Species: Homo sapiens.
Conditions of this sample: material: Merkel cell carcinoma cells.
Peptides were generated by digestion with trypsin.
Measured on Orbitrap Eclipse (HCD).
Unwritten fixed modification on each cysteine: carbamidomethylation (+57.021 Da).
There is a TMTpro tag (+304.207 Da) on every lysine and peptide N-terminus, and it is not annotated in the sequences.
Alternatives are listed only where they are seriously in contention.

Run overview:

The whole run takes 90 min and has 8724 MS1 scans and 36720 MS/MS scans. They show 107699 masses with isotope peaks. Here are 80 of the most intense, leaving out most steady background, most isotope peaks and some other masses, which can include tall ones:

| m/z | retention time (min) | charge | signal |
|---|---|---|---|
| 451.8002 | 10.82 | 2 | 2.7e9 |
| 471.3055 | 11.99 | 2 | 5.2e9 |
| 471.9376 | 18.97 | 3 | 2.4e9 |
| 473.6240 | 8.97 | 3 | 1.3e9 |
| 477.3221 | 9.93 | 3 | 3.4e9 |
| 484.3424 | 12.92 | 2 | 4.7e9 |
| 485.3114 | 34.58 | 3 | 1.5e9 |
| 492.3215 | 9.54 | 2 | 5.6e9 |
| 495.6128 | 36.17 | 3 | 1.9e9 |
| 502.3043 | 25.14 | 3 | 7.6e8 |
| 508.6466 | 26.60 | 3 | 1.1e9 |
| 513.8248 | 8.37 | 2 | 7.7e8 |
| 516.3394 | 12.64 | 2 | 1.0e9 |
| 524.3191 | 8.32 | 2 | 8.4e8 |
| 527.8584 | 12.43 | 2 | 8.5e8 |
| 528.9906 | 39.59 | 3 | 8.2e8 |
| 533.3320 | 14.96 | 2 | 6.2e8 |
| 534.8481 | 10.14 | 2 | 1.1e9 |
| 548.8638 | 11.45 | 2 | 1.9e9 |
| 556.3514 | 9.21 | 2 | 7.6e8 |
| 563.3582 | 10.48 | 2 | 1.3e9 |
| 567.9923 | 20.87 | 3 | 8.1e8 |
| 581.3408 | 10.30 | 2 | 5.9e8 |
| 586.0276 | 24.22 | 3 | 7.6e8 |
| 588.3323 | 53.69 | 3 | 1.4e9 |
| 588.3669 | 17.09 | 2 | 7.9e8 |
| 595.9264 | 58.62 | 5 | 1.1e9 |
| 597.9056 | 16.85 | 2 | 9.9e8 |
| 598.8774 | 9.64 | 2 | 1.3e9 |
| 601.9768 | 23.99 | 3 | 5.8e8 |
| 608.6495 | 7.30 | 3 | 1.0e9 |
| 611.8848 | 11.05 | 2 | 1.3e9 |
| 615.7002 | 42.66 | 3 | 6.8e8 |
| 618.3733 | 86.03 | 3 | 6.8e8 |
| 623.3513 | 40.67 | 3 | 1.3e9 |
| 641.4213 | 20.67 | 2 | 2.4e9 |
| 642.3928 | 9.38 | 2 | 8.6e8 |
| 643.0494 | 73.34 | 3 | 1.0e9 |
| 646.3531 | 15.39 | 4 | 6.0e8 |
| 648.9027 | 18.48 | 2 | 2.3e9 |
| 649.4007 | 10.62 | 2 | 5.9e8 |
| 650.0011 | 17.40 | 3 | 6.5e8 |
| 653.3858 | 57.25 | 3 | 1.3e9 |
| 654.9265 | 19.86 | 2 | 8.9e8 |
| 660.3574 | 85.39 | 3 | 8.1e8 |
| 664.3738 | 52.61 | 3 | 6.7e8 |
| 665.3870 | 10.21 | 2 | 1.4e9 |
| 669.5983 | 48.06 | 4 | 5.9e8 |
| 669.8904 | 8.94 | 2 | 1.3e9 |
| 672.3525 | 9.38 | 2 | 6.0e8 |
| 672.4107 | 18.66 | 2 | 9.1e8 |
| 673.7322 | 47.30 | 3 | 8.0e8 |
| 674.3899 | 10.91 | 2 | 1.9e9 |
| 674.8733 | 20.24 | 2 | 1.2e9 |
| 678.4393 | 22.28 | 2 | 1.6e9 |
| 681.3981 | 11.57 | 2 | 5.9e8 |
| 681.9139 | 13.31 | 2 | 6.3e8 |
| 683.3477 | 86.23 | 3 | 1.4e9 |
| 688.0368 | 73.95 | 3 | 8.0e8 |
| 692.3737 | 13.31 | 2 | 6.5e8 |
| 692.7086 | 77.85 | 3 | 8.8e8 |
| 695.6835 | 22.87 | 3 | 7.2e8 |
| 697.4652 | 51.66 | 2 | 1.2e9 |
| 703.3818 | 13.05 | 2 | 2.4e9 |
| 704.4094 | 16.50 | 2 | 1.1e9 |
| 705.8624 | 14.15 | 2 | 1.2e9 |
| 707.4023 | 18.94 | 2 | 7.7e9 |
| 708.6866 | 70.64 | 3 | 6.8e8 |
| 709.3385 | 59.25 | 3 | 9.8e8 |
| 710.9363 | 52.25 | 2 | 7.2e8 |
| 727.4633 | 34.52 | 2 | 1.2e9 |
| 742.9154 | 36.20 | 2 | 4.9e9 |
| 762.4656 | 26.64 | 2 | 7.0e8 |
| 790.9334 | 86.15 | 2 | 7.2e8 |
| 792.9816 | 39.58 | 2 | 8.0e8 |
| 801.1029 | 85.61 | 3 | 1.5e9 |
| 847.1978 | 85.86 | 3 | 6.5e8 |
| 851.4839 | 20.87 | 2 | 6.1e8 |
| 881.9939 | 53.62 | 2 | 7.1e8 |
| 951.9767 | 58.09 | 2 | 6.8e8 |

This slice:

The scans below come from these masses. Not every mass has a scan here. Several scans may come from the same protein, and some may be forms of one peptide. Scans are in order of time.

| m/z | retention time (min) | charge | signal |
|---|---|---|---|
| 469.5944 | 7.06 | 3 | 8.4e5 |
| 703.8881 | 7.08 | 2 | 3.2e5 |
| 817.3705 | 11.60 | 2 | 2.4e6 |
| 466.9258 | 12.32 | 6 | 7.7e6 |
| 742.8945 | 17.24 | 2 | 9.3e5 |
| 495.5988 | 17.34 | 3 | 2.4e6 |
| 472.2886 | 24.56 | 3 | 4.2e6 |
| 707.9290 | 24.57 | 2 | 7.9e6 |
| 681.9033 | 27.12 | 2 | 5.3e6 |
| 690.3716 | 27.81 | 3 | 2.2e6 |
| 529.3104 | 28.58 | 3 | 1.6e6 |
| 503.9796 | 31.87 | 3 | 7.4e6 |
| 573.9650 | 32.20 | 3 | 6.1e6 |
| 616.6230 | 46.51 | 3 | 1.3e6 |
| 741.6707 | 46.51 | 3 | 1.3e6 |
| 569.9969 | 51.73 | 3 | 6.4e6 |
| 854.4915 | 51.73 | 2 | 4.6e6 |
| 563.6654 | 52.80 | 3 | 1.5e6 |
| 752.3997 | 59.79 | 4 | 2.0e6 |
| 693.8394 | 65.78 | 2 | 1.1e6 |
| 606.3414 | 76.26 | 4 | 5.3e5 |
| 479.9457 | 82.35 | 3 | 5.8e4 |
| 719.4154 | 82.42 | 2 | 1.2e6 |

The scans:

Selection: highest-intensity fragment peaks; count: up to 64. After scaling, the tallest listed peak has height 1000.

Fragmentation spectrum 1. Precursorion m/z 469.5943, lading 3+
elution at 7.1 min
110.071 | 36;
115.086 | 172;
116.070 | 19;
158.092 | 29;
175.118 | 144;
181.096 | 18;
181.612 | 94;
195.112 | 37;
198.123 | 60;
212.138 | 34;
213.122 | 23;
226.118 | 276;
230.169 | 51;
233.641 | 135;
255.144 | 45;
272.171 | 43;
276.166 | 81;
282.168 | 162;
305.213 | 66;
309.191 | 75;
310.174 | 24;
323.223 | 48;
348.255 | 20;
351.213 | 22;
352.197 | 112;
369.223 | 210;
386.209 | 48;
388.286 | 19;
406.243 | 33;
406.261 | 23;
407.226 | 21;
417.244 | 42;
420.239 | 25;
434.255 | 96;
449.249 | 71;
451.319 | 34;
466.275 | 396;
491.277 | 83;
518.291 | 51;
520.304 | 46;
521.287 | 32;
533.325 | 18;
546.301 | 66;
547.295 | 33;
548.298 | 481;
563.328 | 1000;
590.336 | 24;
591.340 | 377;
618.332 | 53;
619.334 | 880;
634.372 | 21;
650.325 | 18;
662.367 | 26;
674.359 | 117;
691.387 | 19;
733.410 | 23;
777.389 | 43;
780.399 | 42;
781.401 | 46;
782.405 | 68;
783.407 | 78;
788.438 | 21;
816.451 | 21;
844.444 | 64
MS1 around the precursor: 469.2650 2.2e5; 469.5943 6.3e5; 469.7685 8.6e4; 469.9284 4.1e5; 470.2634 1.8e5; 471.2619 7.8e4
Candidates:
  EGGAPQPPPPR, probability 99%
From: Microtubule cross-linking factor 3 (MTCL3, Q5TF21)
Explained peaks: 158.092: y1-NH3, 175.118: y1, 195.112: PP internal, 198.123: PQ-CO internal, 226.118: PQ internal, 233.641: y4++, 255.144: y2-NH3, 272.171: y2, 282.168: y5++, 305.213: tag ion, 351.213: y3-H2O, 352.197: y3-NH3, 369.223: y3, 386.209: y7-NH3++, 406.261: a1, 434.255: b1, 449.249: y4-NH3, 466.275: y4, 491.277: b2, 520.304: a3, 546.301: y5-NH3, 548.298: b3, 563.328: y5, 591.340: a4, 619.334: b4, 674.359: y6-NH3, 691.387: y6, 788.438: y7, 816.451: a6, 844.444: b6

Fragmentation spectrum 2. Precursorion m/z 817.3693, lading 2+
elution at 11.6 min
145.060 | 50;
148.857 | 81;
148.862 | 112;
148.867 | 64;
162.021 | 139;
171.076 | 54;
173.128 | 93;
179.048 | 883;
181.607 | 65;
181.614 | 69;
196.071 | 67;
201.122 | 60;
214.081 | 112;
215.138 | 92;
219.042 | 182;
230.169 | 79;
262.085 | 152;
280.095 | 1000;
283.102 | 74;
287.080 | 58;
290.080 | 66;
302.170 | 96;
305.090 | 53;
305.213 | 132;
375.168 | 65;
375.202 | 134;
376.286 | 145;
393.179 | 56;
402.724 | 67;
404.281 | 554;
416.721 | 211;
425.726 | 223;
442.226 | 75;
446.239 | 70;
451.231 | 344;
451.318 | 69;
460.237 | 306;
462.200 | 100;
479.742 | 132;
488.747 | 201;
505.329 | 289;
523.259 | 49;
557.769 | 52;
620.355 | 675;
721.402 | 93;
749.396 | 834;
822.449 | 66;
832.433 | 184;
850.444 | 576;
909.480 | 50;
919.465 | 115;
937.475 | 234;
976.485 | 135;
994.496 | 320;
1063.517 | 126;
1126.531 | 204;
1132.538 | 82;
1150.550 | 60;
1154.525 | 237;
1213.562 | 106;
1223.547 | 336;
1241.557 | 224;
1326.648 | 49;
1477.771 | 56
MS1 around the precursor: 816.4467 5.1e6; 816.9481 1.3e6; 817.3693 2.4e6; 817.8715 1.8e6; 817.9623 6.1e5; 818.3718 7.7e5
Candidates:
  VTDETSGCSLTC, probability 99%
From: Pre-mRNA-processing factor 19 (PRPF19, Q9UMS4)
Explained peaks: 145.060: SG internal, 173.128: SL-CO internal, 179.048: y1, 201.122: SL internal, 215.138: LT internal, 262.085: y2-H2O, 280.095: y2, 287.080: SGC-H2O internal, 302.170: SLT internal, 305.090: SGC internal, 305.213: tag ion, 375.168: y3-H2O, 376.286: a1, 393.179: y3, 404.281: b1, 462.200: y4-H2O, 505.329: b2, 620.355: b3, 721.402: a4, 749.396: b4, 822.449: a5, 832.433: b5-H2O, 850.444: b5, 909.480: a6, 919.465: b6-H2O, 937.475: b6, 976.485: b7-H2O, 994.496: b7, 1126.531: a8, 1154.525: b8, 1213.562: a9, 1223.547: b9-H2O, 1241.557: b9

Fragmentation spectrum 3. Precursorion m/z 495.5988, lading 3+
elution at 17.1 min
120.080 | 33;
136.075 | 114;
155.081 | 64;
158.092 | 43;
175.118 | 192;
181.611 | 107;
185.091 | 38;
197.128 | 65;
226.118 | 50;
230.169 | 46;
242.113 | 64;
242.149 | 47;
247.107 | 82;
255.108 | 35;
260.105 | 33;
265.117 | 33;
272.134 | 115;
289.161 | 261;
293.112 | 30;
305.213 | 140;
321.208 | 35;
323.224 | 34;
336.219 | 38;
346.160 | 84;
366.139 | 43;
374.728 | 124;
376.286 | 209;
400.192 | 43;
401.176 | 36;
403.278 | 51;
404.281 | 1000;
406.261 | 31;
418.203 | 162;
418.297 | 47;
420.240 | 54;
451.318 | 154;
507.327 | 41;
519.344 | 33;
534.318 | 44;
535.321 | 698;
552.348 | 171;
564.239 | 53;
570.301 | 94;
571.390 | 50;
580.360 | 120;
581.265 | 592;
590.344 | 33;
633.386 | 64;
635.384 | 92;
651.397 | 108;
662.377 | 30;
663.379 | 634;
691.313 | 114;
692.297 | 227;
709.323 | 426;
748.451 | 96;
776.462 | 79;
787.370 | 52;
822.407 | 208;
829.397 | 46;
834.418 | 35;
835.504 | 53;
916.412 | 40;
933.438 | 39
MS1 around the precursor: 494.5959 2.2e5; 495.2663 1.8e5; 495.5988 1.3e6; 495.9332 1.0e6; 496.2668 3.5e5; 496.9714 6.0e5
Candidates:
  VMQLQYENR, probability 99%
From: Microtubule cross-linking factor 3 (MTCL3, Q5TF21)
Explained peaks: 136.075: imm Y, 158.092: y1-NH3, 175.118: y1, 242.149: QL internal, 260.105: MQ internal, 265.117: YE-CO internal, 272.134: y2-NH3, 289.161: y2, 293.112: YE internal, 305.213: tag ion, 346.160: y5-H2O++, 376.286: a1, 400.192: y3-H2O, 401.176: y3-NH3, 404.281: b1, 418.203: y3, 507.327: a2, 535.321: b2, 564.239: y4-NH3, 581.265: y4, 635.384: a3, 663.379: b3, 691.313: y5-H2O, 692.297: y5-NH3, 709.323: y5, 776.462: b4, 822.407: y6, 933.438: y7-NH3

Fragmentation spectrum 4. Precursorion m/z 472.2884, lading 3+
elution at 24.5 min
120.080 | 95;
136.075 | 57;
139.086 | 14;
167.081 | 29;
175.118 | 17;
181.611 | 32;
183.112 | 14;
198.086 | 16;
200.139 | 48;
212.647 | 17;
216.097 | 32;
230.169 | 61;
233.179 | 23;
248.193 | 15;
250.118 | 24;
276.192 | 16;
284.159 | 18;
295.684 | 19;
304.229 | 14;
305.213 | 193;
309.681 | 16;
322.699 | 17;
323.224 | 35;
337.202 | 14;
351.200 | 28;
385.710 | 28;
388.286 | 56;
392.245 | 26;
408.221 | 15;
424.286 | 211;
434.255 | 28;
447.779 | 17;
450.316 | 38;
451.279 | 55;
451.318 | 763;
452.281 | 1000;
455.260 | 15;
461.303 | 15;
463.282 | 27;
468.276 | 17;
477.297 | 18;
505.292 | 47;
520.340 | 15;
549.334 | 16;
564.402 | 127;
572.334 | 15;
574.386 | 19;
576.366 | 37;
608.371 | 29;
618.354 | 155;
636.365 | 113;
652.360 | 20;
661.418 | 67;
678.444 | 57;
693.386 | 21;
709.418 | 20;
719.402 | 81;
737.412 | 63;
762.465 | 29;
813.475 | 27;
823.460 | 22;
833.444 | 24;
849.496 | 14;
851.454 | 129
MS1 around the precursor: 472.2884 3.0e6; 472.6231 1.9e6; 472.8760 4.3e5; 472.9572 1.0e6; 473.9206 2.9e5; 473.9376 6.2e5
Candidates:
  FPSTNIK, probability 99%
From: Forkhead box protein K2 (FOXK2, Q01167)
Explained peaks: 120.080: imm F, 198.086: TN-H2O internal, 216.097: TN internal, 305.213: tag ion, 424.286: a1, 451.318: y1, 452.281: b1, 549.334: b2, 564.402: y2, 608.371: a3, 618.354: b3-H2O, 636.365: b3, 661.418: y3-NH3, 678.444: y3, 709.418: a4, 719.402: b4-H2O, 737.412: b4, 762.465: y4-NH3, 823.460: a5, 833.444: b5-H2O, 849.496: y5-NH3, 851.454: b5

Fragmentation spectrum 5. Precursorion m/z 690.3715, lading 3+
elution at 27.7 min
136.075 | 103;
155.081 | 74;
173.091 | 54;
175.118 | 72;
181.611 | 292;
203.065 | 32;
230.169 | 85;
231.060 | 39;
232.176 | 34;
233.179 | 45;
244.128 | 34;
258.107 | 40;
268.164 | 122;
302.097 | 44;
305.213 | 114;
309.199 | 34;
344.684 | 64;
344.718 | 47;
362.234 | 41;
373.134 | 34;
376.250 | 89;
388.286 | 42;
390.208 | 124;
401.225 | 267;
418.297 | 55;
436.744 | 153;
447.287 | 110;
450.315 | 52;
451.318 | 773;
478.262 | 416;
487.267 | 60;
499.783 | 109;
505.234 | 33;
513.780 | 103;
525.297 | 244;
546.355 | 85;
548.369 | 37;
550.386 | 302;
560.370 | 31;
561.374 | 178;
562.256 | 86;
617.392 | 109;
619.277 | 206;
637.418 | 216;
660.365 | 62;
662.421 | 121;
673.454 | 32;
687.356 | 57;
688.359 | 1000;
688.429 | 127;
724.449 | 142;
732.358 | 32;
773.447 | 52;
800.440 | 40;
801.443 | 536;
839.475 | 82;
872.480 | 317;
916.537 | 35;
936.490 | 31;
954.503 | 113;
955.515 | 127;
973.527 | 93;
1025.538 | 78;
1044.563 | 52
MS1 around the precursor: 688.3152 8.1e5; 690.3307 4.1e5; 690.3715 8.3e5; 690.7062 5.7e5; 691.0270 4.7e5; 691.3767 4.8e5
Candidates:
  GYYLATAADDSSVK, probability 99%
From: Pre-mRNA-processing factor 19 (PRPF19, Q9UMS4)
Explained peaks: 136.075: imm Y, 155.081: AT-H2O internal, 173.091: AT internal, 203.065: DS internal, 231.060: DD internal, 244.128: ATA internal, 258.107: AAD internal, 302.097: ADD internal, 305.213: tag ion, 362.234: b1, 373.134: AADD internal, 451.318: y1, 525.297: b2, 550.386: y2, 637.418: y3, 660.365: a3, 688.359: b3, 724.449: y4, 773.447: a4, 801.443: b4, 839.475: y5, 872.480: b5, 936.490: y6-H2O, 954.503: y6, 955.515: b6-H2O, 973.527: b6, 1025.538: y7, 1044.563: b7

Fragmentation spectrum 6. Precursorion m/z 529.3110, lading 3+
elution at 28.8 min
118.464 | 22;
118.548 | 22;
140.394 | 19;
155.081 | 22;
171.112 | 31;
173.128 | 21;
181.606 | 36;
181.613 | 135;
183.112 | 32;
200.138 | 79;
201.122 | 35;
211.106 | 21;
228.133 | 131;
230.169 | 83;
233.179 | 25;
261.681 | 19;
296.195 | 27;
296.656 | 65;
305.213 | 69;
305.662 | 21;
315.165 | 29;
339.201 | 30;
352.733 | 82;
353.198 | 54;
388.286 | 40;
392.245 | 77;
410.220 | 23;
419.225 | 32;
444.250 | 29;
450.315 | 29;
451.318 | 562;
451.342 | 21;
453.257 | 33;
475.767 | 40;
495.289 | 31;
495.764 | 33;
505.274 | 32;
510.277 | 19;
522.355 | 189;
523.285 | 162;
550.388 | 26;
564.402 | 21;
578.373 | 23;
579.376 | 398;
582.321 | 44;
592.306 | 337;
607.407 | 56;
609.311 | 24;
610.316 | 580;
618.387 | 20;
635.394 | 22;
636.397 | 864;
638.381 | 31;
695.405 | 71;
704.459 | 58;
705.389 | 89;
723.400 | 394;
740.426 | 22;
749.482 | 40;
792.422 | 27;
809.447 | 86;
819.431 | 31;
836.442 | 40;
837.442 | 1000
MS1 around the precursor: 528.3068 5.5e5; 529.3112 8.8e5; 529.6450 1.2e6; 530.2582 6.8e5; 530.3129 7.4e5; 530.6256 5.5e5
Candidates:
  SMSLNIGGAK, probability 99%
From: Phosphatidylinositol 4-kinase alpha (PI4KA, P42356) (or a close relative)
Explained peaks: 171.112: IG internal, 173.128: SL-CO internal, 183.112: SL-H2O internal, 200.138: LN-CO internal, 201.122: SL internal, 228.133: LN internal, 261.681: y2++, 305.213: tag ion, 315.165: SLN internal, 392.245: b1, 451.318: y1, 495.289: a2, 505.274: b2-H2O, 522.355: y2, 523.285: b2, 579.376: y3, 582.321: a3, 592.306: b3-H2O, 610.316: b3, 618.387: y4-H2O, 636.397: y4, 695.405: a4, 705.389: b4-H2O, 723.400: b4, 749.482: y5, 809.447: a5, 819.431: b5-H2O, 837.442: b5

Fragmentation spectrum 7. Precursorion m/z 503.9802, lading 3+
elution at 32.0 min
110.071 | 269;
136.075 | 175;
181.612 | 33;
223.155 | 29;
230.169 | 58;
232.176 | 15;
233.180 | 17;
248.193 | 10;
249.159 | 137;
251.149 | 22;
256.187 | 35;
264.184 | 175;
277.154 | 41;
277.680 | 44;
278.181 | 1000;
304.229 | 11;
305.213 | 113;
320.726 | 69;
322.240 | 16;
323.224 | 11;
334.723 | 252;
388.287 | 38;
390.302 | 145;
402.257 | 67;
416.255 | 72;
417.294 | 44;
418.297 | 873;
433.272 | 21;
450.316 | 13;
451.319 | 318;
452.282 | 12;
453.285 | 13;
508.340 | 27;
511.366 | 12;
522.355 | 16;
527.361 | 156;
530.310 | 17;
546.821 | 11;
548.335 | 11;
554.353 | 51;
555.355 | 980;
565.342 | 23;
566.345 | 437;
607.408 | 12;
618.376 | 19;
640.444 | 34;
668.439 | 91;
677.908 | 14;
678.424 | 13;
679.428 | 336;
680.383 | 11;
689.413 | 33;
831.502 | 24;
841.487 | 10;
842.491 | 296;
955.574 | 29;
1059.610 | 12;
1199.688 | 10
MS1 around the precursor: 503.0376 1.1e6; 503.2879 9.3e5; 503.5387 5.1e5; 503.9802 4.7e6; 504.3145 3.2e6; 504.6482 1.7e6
Candidates:
  IHIYLDK, probability 99%
From: RNA-binding protein EWS (EWSR1, Q01844)
Explained peaks: 110.071: imm H, 136.075: imm Y, 223.155: HI-CO internal, 249.159: IY-CO internal, 251.149: HI internal, 277.154: IY internal, 278.181: b2++, 305.213: tag ion, 334.723: b3++, 390.302: a1, 416.255: b4++, 418.297: b1, 451.319: y1, 527.361: a2, 530.310: b6++, 546.821: y6++, 548.335: y2-H2O, 555.355: b2, 566.345: y2, 640.444: a3, 668.439: b3, 679.428: y3, 831.502: b4, 842.491: y4, 955.574: y5, 1059.610: b6

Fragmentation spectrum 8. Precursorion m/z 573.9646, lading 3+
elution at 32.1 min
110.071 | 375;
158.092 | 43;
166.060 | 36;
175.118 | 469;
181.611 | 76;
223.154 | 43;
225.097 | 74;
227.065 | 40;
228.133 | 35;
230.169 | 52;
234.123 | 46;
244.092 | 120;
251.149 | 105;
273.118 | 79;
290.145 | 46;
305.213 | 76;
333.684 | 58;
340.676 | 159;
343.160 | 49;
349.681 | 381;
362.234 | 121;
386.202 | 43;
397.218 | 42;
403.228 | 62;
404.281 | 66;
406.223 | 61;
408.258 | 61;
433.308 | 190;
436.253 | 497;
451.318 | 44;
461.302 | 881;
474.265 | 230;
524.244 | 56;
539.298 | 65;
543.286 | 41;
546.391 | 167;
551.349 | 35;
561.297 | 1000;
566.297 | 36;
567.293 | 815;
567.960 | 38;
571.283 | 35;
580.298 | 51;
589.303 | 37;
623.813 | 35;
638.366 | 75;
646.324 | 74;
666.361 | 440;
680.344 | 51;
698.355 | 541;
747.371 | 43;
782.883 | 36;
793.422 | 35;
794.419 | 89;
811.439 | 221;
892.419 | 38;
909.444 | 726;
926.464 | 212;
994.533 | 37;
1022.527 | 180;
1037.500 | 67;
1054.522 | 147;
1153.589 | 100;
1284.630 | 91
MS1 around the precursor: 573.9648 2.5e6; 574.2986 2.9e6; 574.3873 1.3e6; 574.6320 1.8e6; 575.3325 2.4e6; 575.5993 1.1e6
Candidates:
  MMVQDLHSALDR, probability 99%
From: Phosphatidylinositol 4-kinase alpha (PI4KA, P42356)
Explained peaks: 110.071: imm H, 158.092: y1-NH3, 175.118: y1, 223.154: LH-CO internal, 225.097: HS internal, 228.133: VQ internal, 244.092: QD internal, 251.149: LH internal, 273.118: y2-NH3, 290.145: y2, 305.213: tag ion, 340.676: y6-H2O++, 343.160: VQD internal, 349.681: y6++, 386.202: y3-NH3, 397.218: y7-H2O++, 403.228: y3, 406.223: y7++, 408.258: a1, 436.253: b1, 474.265: y4, 539.298: a2, 543.286: y5-H2O, 561.297: y5, 567.293: b2, 567.960: precursor-H2O+++, 580.298: b7++, 623.813: b8++, 638.366: a3, 666.361: b3, 680.344: y6-H2O, 698.355: y6, 793.422: y7-H2O, 794.419: b4, 811.439: y7, 892.419: b5-NH3, 909.444: b5, 926.464: y8, 994.533: a6, 1022.527: b6, 1037.500: y9-NH3, 1054.522: y9, 1153.589: y10, 1284.630: y11

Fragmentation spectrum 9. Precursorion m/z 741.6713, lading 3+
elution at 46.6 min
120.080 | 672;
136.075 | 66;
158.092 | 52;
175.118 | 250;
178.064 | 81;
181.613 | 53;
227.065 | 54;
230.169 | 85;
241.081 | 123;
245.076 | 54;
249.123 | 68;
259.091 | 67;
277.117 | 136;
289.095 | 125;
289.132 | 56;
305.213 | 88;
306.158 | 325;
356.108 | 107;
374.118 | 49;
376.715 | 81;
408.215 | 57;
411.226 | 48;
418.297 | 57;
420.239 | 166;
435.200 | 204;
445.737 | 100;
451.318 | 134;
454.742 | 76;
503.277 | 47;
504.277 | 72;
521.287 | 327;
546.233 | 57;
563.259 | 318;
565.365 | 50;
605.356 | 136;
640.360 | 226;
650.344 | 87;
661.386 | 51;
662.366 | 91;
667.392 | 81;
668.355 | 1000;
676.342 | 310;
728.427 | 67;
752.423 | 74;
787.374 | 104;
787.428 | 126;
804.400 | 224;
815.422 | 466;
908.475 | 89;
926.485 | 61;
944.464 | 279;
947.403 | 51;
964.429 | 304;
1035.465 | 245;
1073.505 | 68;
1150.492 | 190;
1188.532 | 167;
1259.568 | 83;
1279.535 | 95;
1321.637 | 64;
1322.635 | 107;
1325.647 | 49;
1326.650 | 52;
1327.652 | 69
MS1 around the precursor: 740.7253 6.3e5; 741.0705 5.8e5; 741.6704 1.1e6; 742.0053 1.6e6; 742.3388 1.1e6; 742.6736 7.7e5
Candidates:
  DTFFEEDACQLQEMR, probability 99%
From: Microtubule cross-linking factor 3 (MTCL3, Q5TF21)
Explained peaks: 120.080: imm F, 158.092: y1-NH3, 175.118: y1, 227.065: ED-H2O internal, 241.081: EE-H2O internal, 245.076: ED internal, 249.123: TF internal, 259.091: EE internal, 277.117: FE internal, 289.095: CQ internal, 289.132: y2-NH3, 305.213: tag ion, 306.158: y2, 356.108: EED-H2O internal, 374.118: EED internal, 420.239: b1, 435.200: y3, 503.277: b2-H2O, 521.287: b2, 546.233: y4-NH3, 563.259: y4, 640.360: a3, 650.344: b3-H2O, 668.355: b3, 676.342: y5, 787.374: y6-NH3, 787.428: a4, 804.400: y6, 815.422: b4, 944.464: b5, 947.403: y7-NH3, 964.429: y7, 1035.465: y8, 1073.505: b6, 1150.492: y9, 1188.532: b7, 1259.568: b8, 1279.535: y10

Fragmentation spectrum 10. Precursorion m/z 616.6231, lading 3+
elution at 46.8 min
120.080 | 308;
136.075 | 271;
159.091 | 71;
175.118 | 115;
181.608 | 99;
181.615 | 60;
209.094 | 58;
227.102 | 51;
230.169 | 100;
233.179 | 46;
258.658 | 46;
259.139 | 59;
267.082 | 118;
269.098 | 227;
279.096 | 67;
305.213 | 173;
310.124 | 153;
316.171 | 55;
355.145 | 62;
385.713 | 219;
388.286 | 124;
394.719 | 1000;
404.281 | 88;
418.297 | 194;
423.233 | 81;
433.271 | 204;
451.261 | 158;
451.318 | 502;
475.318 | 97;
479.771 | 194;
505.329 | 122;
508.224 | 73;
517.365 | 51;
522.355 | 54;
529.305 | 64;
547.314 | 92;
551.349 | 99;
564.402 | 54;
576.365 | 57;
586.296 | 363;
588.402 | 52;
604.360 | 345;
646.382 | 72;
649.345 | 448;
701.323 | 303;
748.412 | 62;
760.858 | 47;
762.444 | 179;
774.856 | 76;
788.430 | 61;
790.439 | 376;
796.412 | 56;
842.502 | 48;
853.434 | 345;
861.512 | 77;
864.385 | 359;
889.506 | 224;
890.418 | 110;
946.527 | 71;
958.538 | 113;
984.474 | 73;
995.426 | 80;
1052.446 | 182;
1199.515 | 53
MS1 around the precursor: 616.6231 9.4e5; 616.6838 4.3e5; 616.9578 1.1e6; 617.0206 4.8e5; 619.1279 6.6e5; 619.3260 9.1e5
Candidates:
  QTDFGMYDYFTR, probability 99%
From: Phosphatidylinositol 4-kinase alpha (PI4KA, P42356) (or a close relative)
Explained peaks: 120.080: imm F, 136.075: imm Y, 175.118: y1, 259.139: y2-NH3, 305.213: tag ion, 423.233: y3, 433.271: b1, 586.296: y4, 649.345: b3, 701.323: y5, 796.412: b4, 853.434: b5, 864.385: y6, 984.474: b6, 995.426: y7, 1052.446: y8, 1199.515: y9

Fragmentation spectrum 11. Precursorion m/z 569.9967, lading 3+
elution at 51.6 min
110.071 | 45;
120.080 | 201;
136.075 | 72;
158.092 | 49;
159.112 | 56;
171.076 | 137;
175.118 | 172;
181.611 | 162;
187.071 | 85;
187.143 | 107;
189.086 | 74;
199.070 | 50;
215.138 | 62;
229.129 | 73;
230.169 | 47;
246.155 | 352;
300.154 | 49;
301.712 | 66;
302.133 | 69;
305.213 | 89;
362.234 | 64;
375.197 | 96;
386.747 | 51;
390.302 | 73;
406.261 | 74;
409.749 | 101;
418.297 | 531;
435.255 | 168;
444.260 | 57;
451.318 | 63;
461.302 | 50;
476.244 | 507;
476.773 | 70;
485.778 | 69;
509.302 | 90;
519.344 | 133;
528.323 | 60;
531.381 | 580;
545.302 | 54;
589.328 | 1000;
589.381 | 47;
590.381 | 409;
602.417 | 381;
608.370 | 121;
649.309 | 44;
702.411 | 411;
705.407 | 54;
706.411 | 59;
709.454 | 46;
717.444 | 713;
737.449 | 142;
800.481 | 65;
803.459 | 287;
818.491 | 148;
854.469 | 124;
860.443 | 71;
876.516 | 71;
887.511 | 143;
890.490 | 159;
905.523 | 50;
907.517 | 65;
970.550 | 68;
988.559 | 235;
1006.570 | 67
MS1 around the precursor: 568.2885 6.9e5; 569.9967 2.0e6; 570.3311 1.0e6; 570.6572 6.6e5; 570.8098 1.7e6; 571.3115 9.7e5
Candidates:
  LIADTSTIITEAR, probability 99%
From: Microtubule cross-linking factor 3 (MTCL3, Q5TF21)
Explained peaks: 158.092: y1-NH3, 171.076: TS-H2O internal, 175.118: y1, 187.071: AD internal, 187.143: TI-CO internal, 189.086: TS internal, 215.138: TI internal, 229.129: y2-NH3, 246.155: y2, 300.154: IAD internal, 302.133: TEA internal, 305.213: tag ion, 375.197: y3, 390.302: a1, 418.297: b1, 476.244: y4, 531.381: b2, 589.328: y5, 602.417: b3, 702.411: y6, 717.444: b4, 800.481: b5-H2O, 803.459: y7, 818.491: b5, 887.511: b6-H2O, 890.490: y8, 905.523: b6, 988.559: b7-H2O, 1006.570: b7

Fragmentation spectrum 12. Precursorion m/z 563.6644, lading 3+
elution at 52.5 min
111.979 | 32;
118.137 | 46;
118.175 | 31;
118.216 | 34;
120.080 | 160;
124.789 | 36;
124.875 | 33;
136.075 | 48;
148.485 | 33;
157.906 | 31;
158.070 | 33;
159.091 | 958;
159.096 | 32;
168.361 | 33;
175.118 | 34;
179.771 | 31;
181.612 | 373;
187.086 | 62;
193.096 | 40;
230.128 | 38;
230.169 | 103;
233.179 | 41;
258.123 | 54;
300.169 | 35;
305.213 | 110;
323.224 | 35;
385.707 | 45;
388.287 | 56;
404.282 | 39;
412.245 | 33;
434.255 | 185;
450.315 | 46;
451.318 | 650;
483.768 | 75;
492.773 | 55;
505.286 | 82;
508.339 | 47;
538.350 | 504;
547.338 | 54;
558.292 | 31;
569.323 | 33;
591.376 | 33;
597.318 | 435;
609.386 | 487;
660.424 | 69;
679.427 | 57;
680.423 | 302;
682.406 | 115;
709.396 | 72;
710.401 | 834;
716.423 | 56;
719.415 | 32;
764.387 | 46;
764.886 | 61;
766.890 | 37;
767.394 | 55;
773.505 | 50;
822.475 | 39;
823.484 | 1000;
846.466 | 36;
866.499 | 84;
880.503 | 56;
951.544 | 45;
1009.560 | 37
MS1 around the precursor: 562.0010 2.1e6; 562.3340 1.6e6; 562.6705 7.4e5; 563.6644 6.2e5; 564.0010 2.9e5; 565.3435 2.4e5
Candidates:
  EYILWAASK, probability 99%
From: Phosphatidylinositol 4-kinase alpha (PI4KA, P42356)
Explained peaks: 136.075: imm Y, 159.091: imm W, 230.128: WA-CO internal, 258.123: WA internal, 300.169: LW internal, 305.213: tag ion, 434.255: b1, 451.318: y1, 538.350: y2, 569.323: a2, 591.376: y3-H2O, 597.318: b2, 609.386: y3, 680.423: y4, 682.406: a3, 710.401: b3, 823.484: b4, 866.499: y5, 1009.560: b5

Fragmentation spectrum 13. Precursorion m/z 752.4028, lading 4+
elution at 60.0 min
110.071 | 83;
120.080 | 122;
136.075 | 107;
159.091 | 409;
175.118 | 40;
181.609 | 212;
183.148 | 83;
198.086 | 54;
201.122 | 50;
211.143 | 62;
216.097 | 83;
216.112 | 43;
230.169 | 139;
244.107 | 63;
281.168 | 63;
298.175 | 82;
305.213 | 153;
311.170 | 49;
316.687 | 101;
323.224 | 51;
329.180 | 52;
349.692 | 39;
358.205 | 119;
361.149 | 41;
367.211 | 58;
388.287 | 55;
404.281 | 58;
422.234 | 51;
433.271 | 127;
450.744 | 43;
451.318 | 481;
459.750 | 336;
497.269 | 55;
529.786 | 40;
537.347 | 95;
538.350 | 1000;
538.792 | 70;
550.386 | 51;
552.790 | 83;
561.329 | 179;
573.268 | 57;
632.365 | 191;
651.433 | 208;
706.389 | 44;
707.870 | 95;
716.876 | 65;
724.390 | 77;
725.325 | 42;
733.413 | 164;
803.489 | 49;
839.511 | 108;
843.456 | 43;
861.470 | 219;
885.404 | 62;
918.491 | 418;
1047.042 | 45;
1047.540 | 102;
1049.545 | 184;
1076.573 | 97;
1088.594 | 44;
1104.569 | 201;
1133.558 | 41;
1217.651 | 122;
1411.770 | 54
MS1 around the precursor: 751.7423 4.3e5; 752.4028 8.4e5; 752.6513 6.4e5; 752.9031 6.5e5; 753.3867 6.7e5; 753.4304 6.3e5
Candidates:
  QQATQGWINTYPLSSGMSTISK, probability 99%
From: Phosphatidylinositol 4-kinase alpha (PI4KA, P42356)
Explained peaks: 136.075: imm Y, 159.091: imm W, 183.148: PL-CO internal, 198.086: NT-H2O internal, 201.122: LS internal, 211.143: PL internal, 216.097: NT internal, 216.112: GW-CO internal, 244.107: GW internal, 298.175: PLS internal, 305.213: tag ion, 311.170: INT-H2O internal, 329.180: INT internal, 433.271: b1, 451.318: y1, 538.350: y2, 561.329: b2, 573.268: PLSSGM internal, 632.365: b3, 651.433: y3, 706.389: y11++, 733.413: b4, 839.511: y5, 843.456: b5-H2O, 861.470: b5, 918.491: b6, 1076.573: a7, 1104.569: b7, 1217.651: b8, 1411.770: y11

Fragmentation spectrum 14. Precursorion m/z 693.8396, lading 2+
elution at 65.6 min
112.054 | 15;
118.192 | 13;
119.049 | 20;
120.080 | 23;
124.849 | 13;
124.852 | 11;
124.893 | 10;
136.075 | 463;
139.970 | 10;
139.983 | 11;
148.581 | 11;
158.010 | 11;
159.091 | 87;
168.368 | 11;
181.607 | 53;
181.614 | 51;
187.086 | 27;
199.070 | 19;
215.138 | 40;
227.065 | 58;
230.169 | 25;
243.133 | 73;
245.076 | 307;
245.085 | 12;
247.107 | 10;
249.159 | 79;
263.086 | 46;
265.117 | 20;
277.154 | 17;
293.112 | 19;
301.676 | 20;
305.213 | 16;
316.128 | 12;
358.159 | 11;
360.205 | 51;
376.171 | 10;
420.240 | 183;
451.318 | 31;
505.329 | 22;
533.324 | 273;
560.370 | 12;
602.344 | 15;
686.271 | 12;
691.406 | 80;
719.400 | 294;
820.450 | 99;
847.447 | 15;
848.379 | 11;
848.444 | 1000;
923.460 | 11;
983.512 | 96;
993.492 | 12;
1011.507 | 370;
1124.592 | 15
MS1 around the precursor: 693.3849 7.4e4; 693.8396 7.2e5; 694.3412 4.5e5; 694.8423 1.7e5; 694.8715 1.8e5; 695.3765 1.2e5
Candidates:
  DLWEYIED, probability 99%
From: E3 ubiquitin-protein ligase ARIH1 (ARIH1, Q9Y4X5)
Explained peaks: 136.075: imm Y, 159.091: imm W, 215.138: IE-CO internal, 243.133: IE internal, 245.076: y2-H2O, 249.159: YI-CO internal, 263.086: y2, 265.117: EY-CO internal, 277.154: YI internal, 293.112: EY internal, 305.213: tag ion, 316.128: WE internal, 358.159: y3-H2O, 376.171: y3, 420.240: b1, 505.329: a2, 533.324: b2, 691.406: a3, 719.400: b3, 820.450: a4, 848.444: b4, 983.512: a5, 993.492: b5-H2O, 1011.507: b5, 1124.592: b6

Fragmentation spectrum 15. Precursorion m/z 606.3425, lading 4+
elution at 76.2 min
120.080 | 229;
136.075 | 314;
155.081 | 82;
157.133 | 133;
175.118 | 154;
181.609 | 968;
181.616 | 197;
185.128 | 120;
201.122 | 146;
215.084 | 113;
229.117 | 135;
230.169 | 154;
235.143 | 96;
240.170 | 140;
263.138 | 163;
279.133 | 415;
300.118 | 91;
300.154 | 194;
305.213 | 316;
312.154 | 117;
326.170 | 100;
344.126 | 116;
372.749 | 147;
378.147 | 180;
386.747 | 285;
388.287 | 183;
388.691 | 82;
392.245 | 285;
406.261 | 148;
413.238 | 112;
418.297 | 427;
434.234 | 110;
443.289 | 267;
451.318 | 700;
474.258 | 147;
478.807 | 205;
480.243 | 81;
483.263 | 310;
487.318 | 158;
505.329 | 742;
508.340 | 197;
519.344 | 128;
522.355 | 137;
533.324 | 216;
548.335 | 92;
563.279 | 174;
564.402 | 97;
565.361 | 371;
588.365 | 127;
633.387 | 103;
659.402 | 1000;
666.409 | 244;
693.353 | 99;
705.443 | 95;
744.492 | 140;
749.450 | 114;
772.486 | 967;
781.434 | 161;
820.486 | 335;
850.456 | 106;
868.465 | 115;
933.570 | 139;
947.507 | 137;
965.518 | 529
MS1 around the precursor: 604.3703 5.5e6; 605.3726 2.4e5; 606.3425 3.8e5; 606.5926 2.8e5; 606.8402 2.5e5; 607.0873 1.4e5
Candidates:
  SIPGILALDLCPSDTNK, probability 99%
From: Pre-mRNA-processing factor 19 (PRPF19, Q9UMS4)
Explained peaks: 155.081: PG internal, 157.133: LA-CO internal, 185.128: LA internal, 201.122: LD-CO internal, 229.117: LD internal, 300.118: PSD internal, 300.154: ALD internal, 305.213: tag ion, 392.245: b1, 413.238: LALD internal, 451.318: y1, 474.258: y6-H2O++, 483.263: y6++, 487.318: b2-H2O, 505.329: b2, 548.335: y2-NH3, 563.279: y7++, 565.361: y2, 659.402: b4, 666.409: y3, 744.492: a5, 772.486: b5, 781.434: y4, 850.456: y5-H2O, 868.465: y5, 947.507: y6-H2O, 965.518: y6

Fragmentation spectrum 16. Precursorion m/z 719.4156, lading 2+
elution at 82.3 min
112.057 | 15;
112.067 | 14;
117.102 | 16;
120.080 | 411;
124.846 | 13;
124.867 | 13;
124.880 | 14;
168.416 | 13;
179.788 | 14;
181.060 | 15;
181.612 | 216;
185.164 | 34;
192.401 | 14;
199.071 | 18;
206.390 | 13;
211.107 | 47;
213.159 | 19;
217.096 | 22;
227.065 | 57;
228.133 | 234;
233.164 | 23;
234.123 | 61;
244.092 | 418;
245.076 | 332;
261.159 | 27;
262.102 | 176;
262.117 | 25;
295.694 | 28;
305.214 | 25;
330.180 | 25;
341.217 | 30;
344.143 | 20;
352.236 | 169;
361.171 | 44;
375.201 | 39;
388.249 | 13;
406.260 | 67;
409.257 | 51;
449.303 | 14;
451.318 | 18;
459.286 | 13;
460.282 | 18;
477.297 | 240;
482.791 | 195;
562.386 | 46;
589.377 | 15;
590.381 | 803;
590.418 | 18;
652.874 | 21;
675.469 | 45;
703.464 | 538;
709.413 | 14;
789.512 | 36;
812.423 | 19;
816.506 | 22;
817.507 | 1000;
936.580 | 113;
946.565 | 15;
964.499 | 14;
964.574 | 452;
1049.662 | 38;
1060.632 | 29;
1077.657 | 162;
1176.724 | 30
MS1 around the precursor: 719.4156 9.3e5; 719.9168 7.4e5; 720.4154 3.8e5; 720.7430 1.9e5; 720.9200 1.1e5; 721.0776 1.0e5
Candidates:
  TALINFLVQD, probability 99%
From: Leucine--tRNA ligase, mitochondrial (LARS2, Q15031)
Explained peaks: 120.080: imm F, 185.164: LV-CO internal, 213.159: LV internal, 228.133: IN internal, 233.164: FL-CO internal, 234.123: NF-CO internal, 244.092: y2-H2O, 245.076: y2-NH3, 261.159: FL internal, 262.102: y2, 262.117: NF internal, 305.214: tag ion, 341.217: LIN internal, 344.143: y3-NH3, 361.171: y3, 375.201: INF internal, 406.260: b1, 449.303: a2, 459.286: b2-H2O, 477.297: b2, 562.386: a3, 590.381: b3, 675.469: a4, 703.464: b4, 789.512: a5, 817.507: b5, 936.580: a6, 946.565: b6-H2O, 964.574: b6, 1049.662: a7, 1060.632: b7-NH3, 1077.657: b7, 1176.724: b8

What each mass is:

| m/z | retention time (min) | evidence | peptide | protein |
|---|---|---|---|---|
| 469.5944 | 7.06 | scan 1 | EGGAPQPPPPR | MTCL3 |
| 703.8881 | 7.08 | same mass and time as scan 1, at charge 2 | EGGAPQPPPPR | MTCL3 |
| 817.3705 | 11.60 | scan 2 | VTDETSGCSLTC | PRPF19 |
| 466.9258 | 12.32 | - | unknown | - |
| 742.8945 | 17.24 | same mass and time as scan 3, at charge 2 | VMQLQYENR | MTCL3 |
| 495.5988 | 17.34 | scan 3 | VMQLQYENR | MTCL3 |
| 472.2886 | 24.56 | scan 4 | FPSTNIK | FOXK2 |
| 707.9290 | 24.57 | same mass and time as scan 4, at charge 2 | FPSTNIK | FOXK2 |
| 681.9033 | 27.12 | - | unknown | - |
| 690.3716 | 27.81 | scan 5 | GYYLATAADDSSVK | PRPF19 |
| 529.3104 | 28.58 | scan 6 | SMSLNIGGAK | PI4KA (or a close relative) |
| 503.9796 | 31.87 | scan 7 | IHIYLDK | EWSR1 |
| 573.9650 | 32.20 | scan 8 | MMVQDLHSALDR | PI4KA |
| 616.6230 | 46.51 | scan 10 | QTDFGMYDYFTR | PI4KA (or a close relative) |
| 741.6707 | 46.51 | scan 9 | DTFFEEDACQLQEMR | MTCL3 |
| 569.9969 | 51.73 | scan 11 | LIADTSTIITEAR | MTCL3 |
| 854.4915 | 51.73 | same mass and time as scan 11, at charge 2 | LIADTSTIITEAR | MTCL3 |
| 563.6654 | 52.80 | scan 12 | EYILWAASK | PI4KA |
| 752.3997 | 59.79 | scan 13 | QQATQGWINTYPLSSGMSTISK | PI4KA |
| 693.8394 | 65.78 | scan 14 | DLWEYIED | ARIH1 |
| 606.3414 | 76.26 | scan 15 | SIPGILALDLCPSDTNK | PRPF19 |
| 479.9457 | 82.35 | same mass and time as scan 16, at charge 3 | TALINFLVQD | LARS2 |
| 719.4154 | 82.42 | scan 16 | TALINFLVQD | LARS2 |

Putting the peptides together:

- Scans 1, 3, 9 and 11: 4 peptides of Microtubule cross-linking factor 3 (MTCL3, Q5TF21). These scans cover residues 184-194, 382-396, 719-727 and 832-844 of its 947 residues.
- Scans 2, 5 and 15: 3 peptides of Pre-mRNA-processing factor 19 (PRPF19, Q9UMS4). These scans cover residues 220-236, 344-355 and 404-417 of its 504 residues.
- Scans 6, 8, 10, 12 and 13: 5 peptides of Phosphatidylinositol 4-kinase alpha (PI4KA, P42356). These scans cover residues 1172-1183, 1327-1336, 1446-1467, 1671-1679 and 1911-1922 of its 2102 residues. 2 of the peptides could also come from a close relative.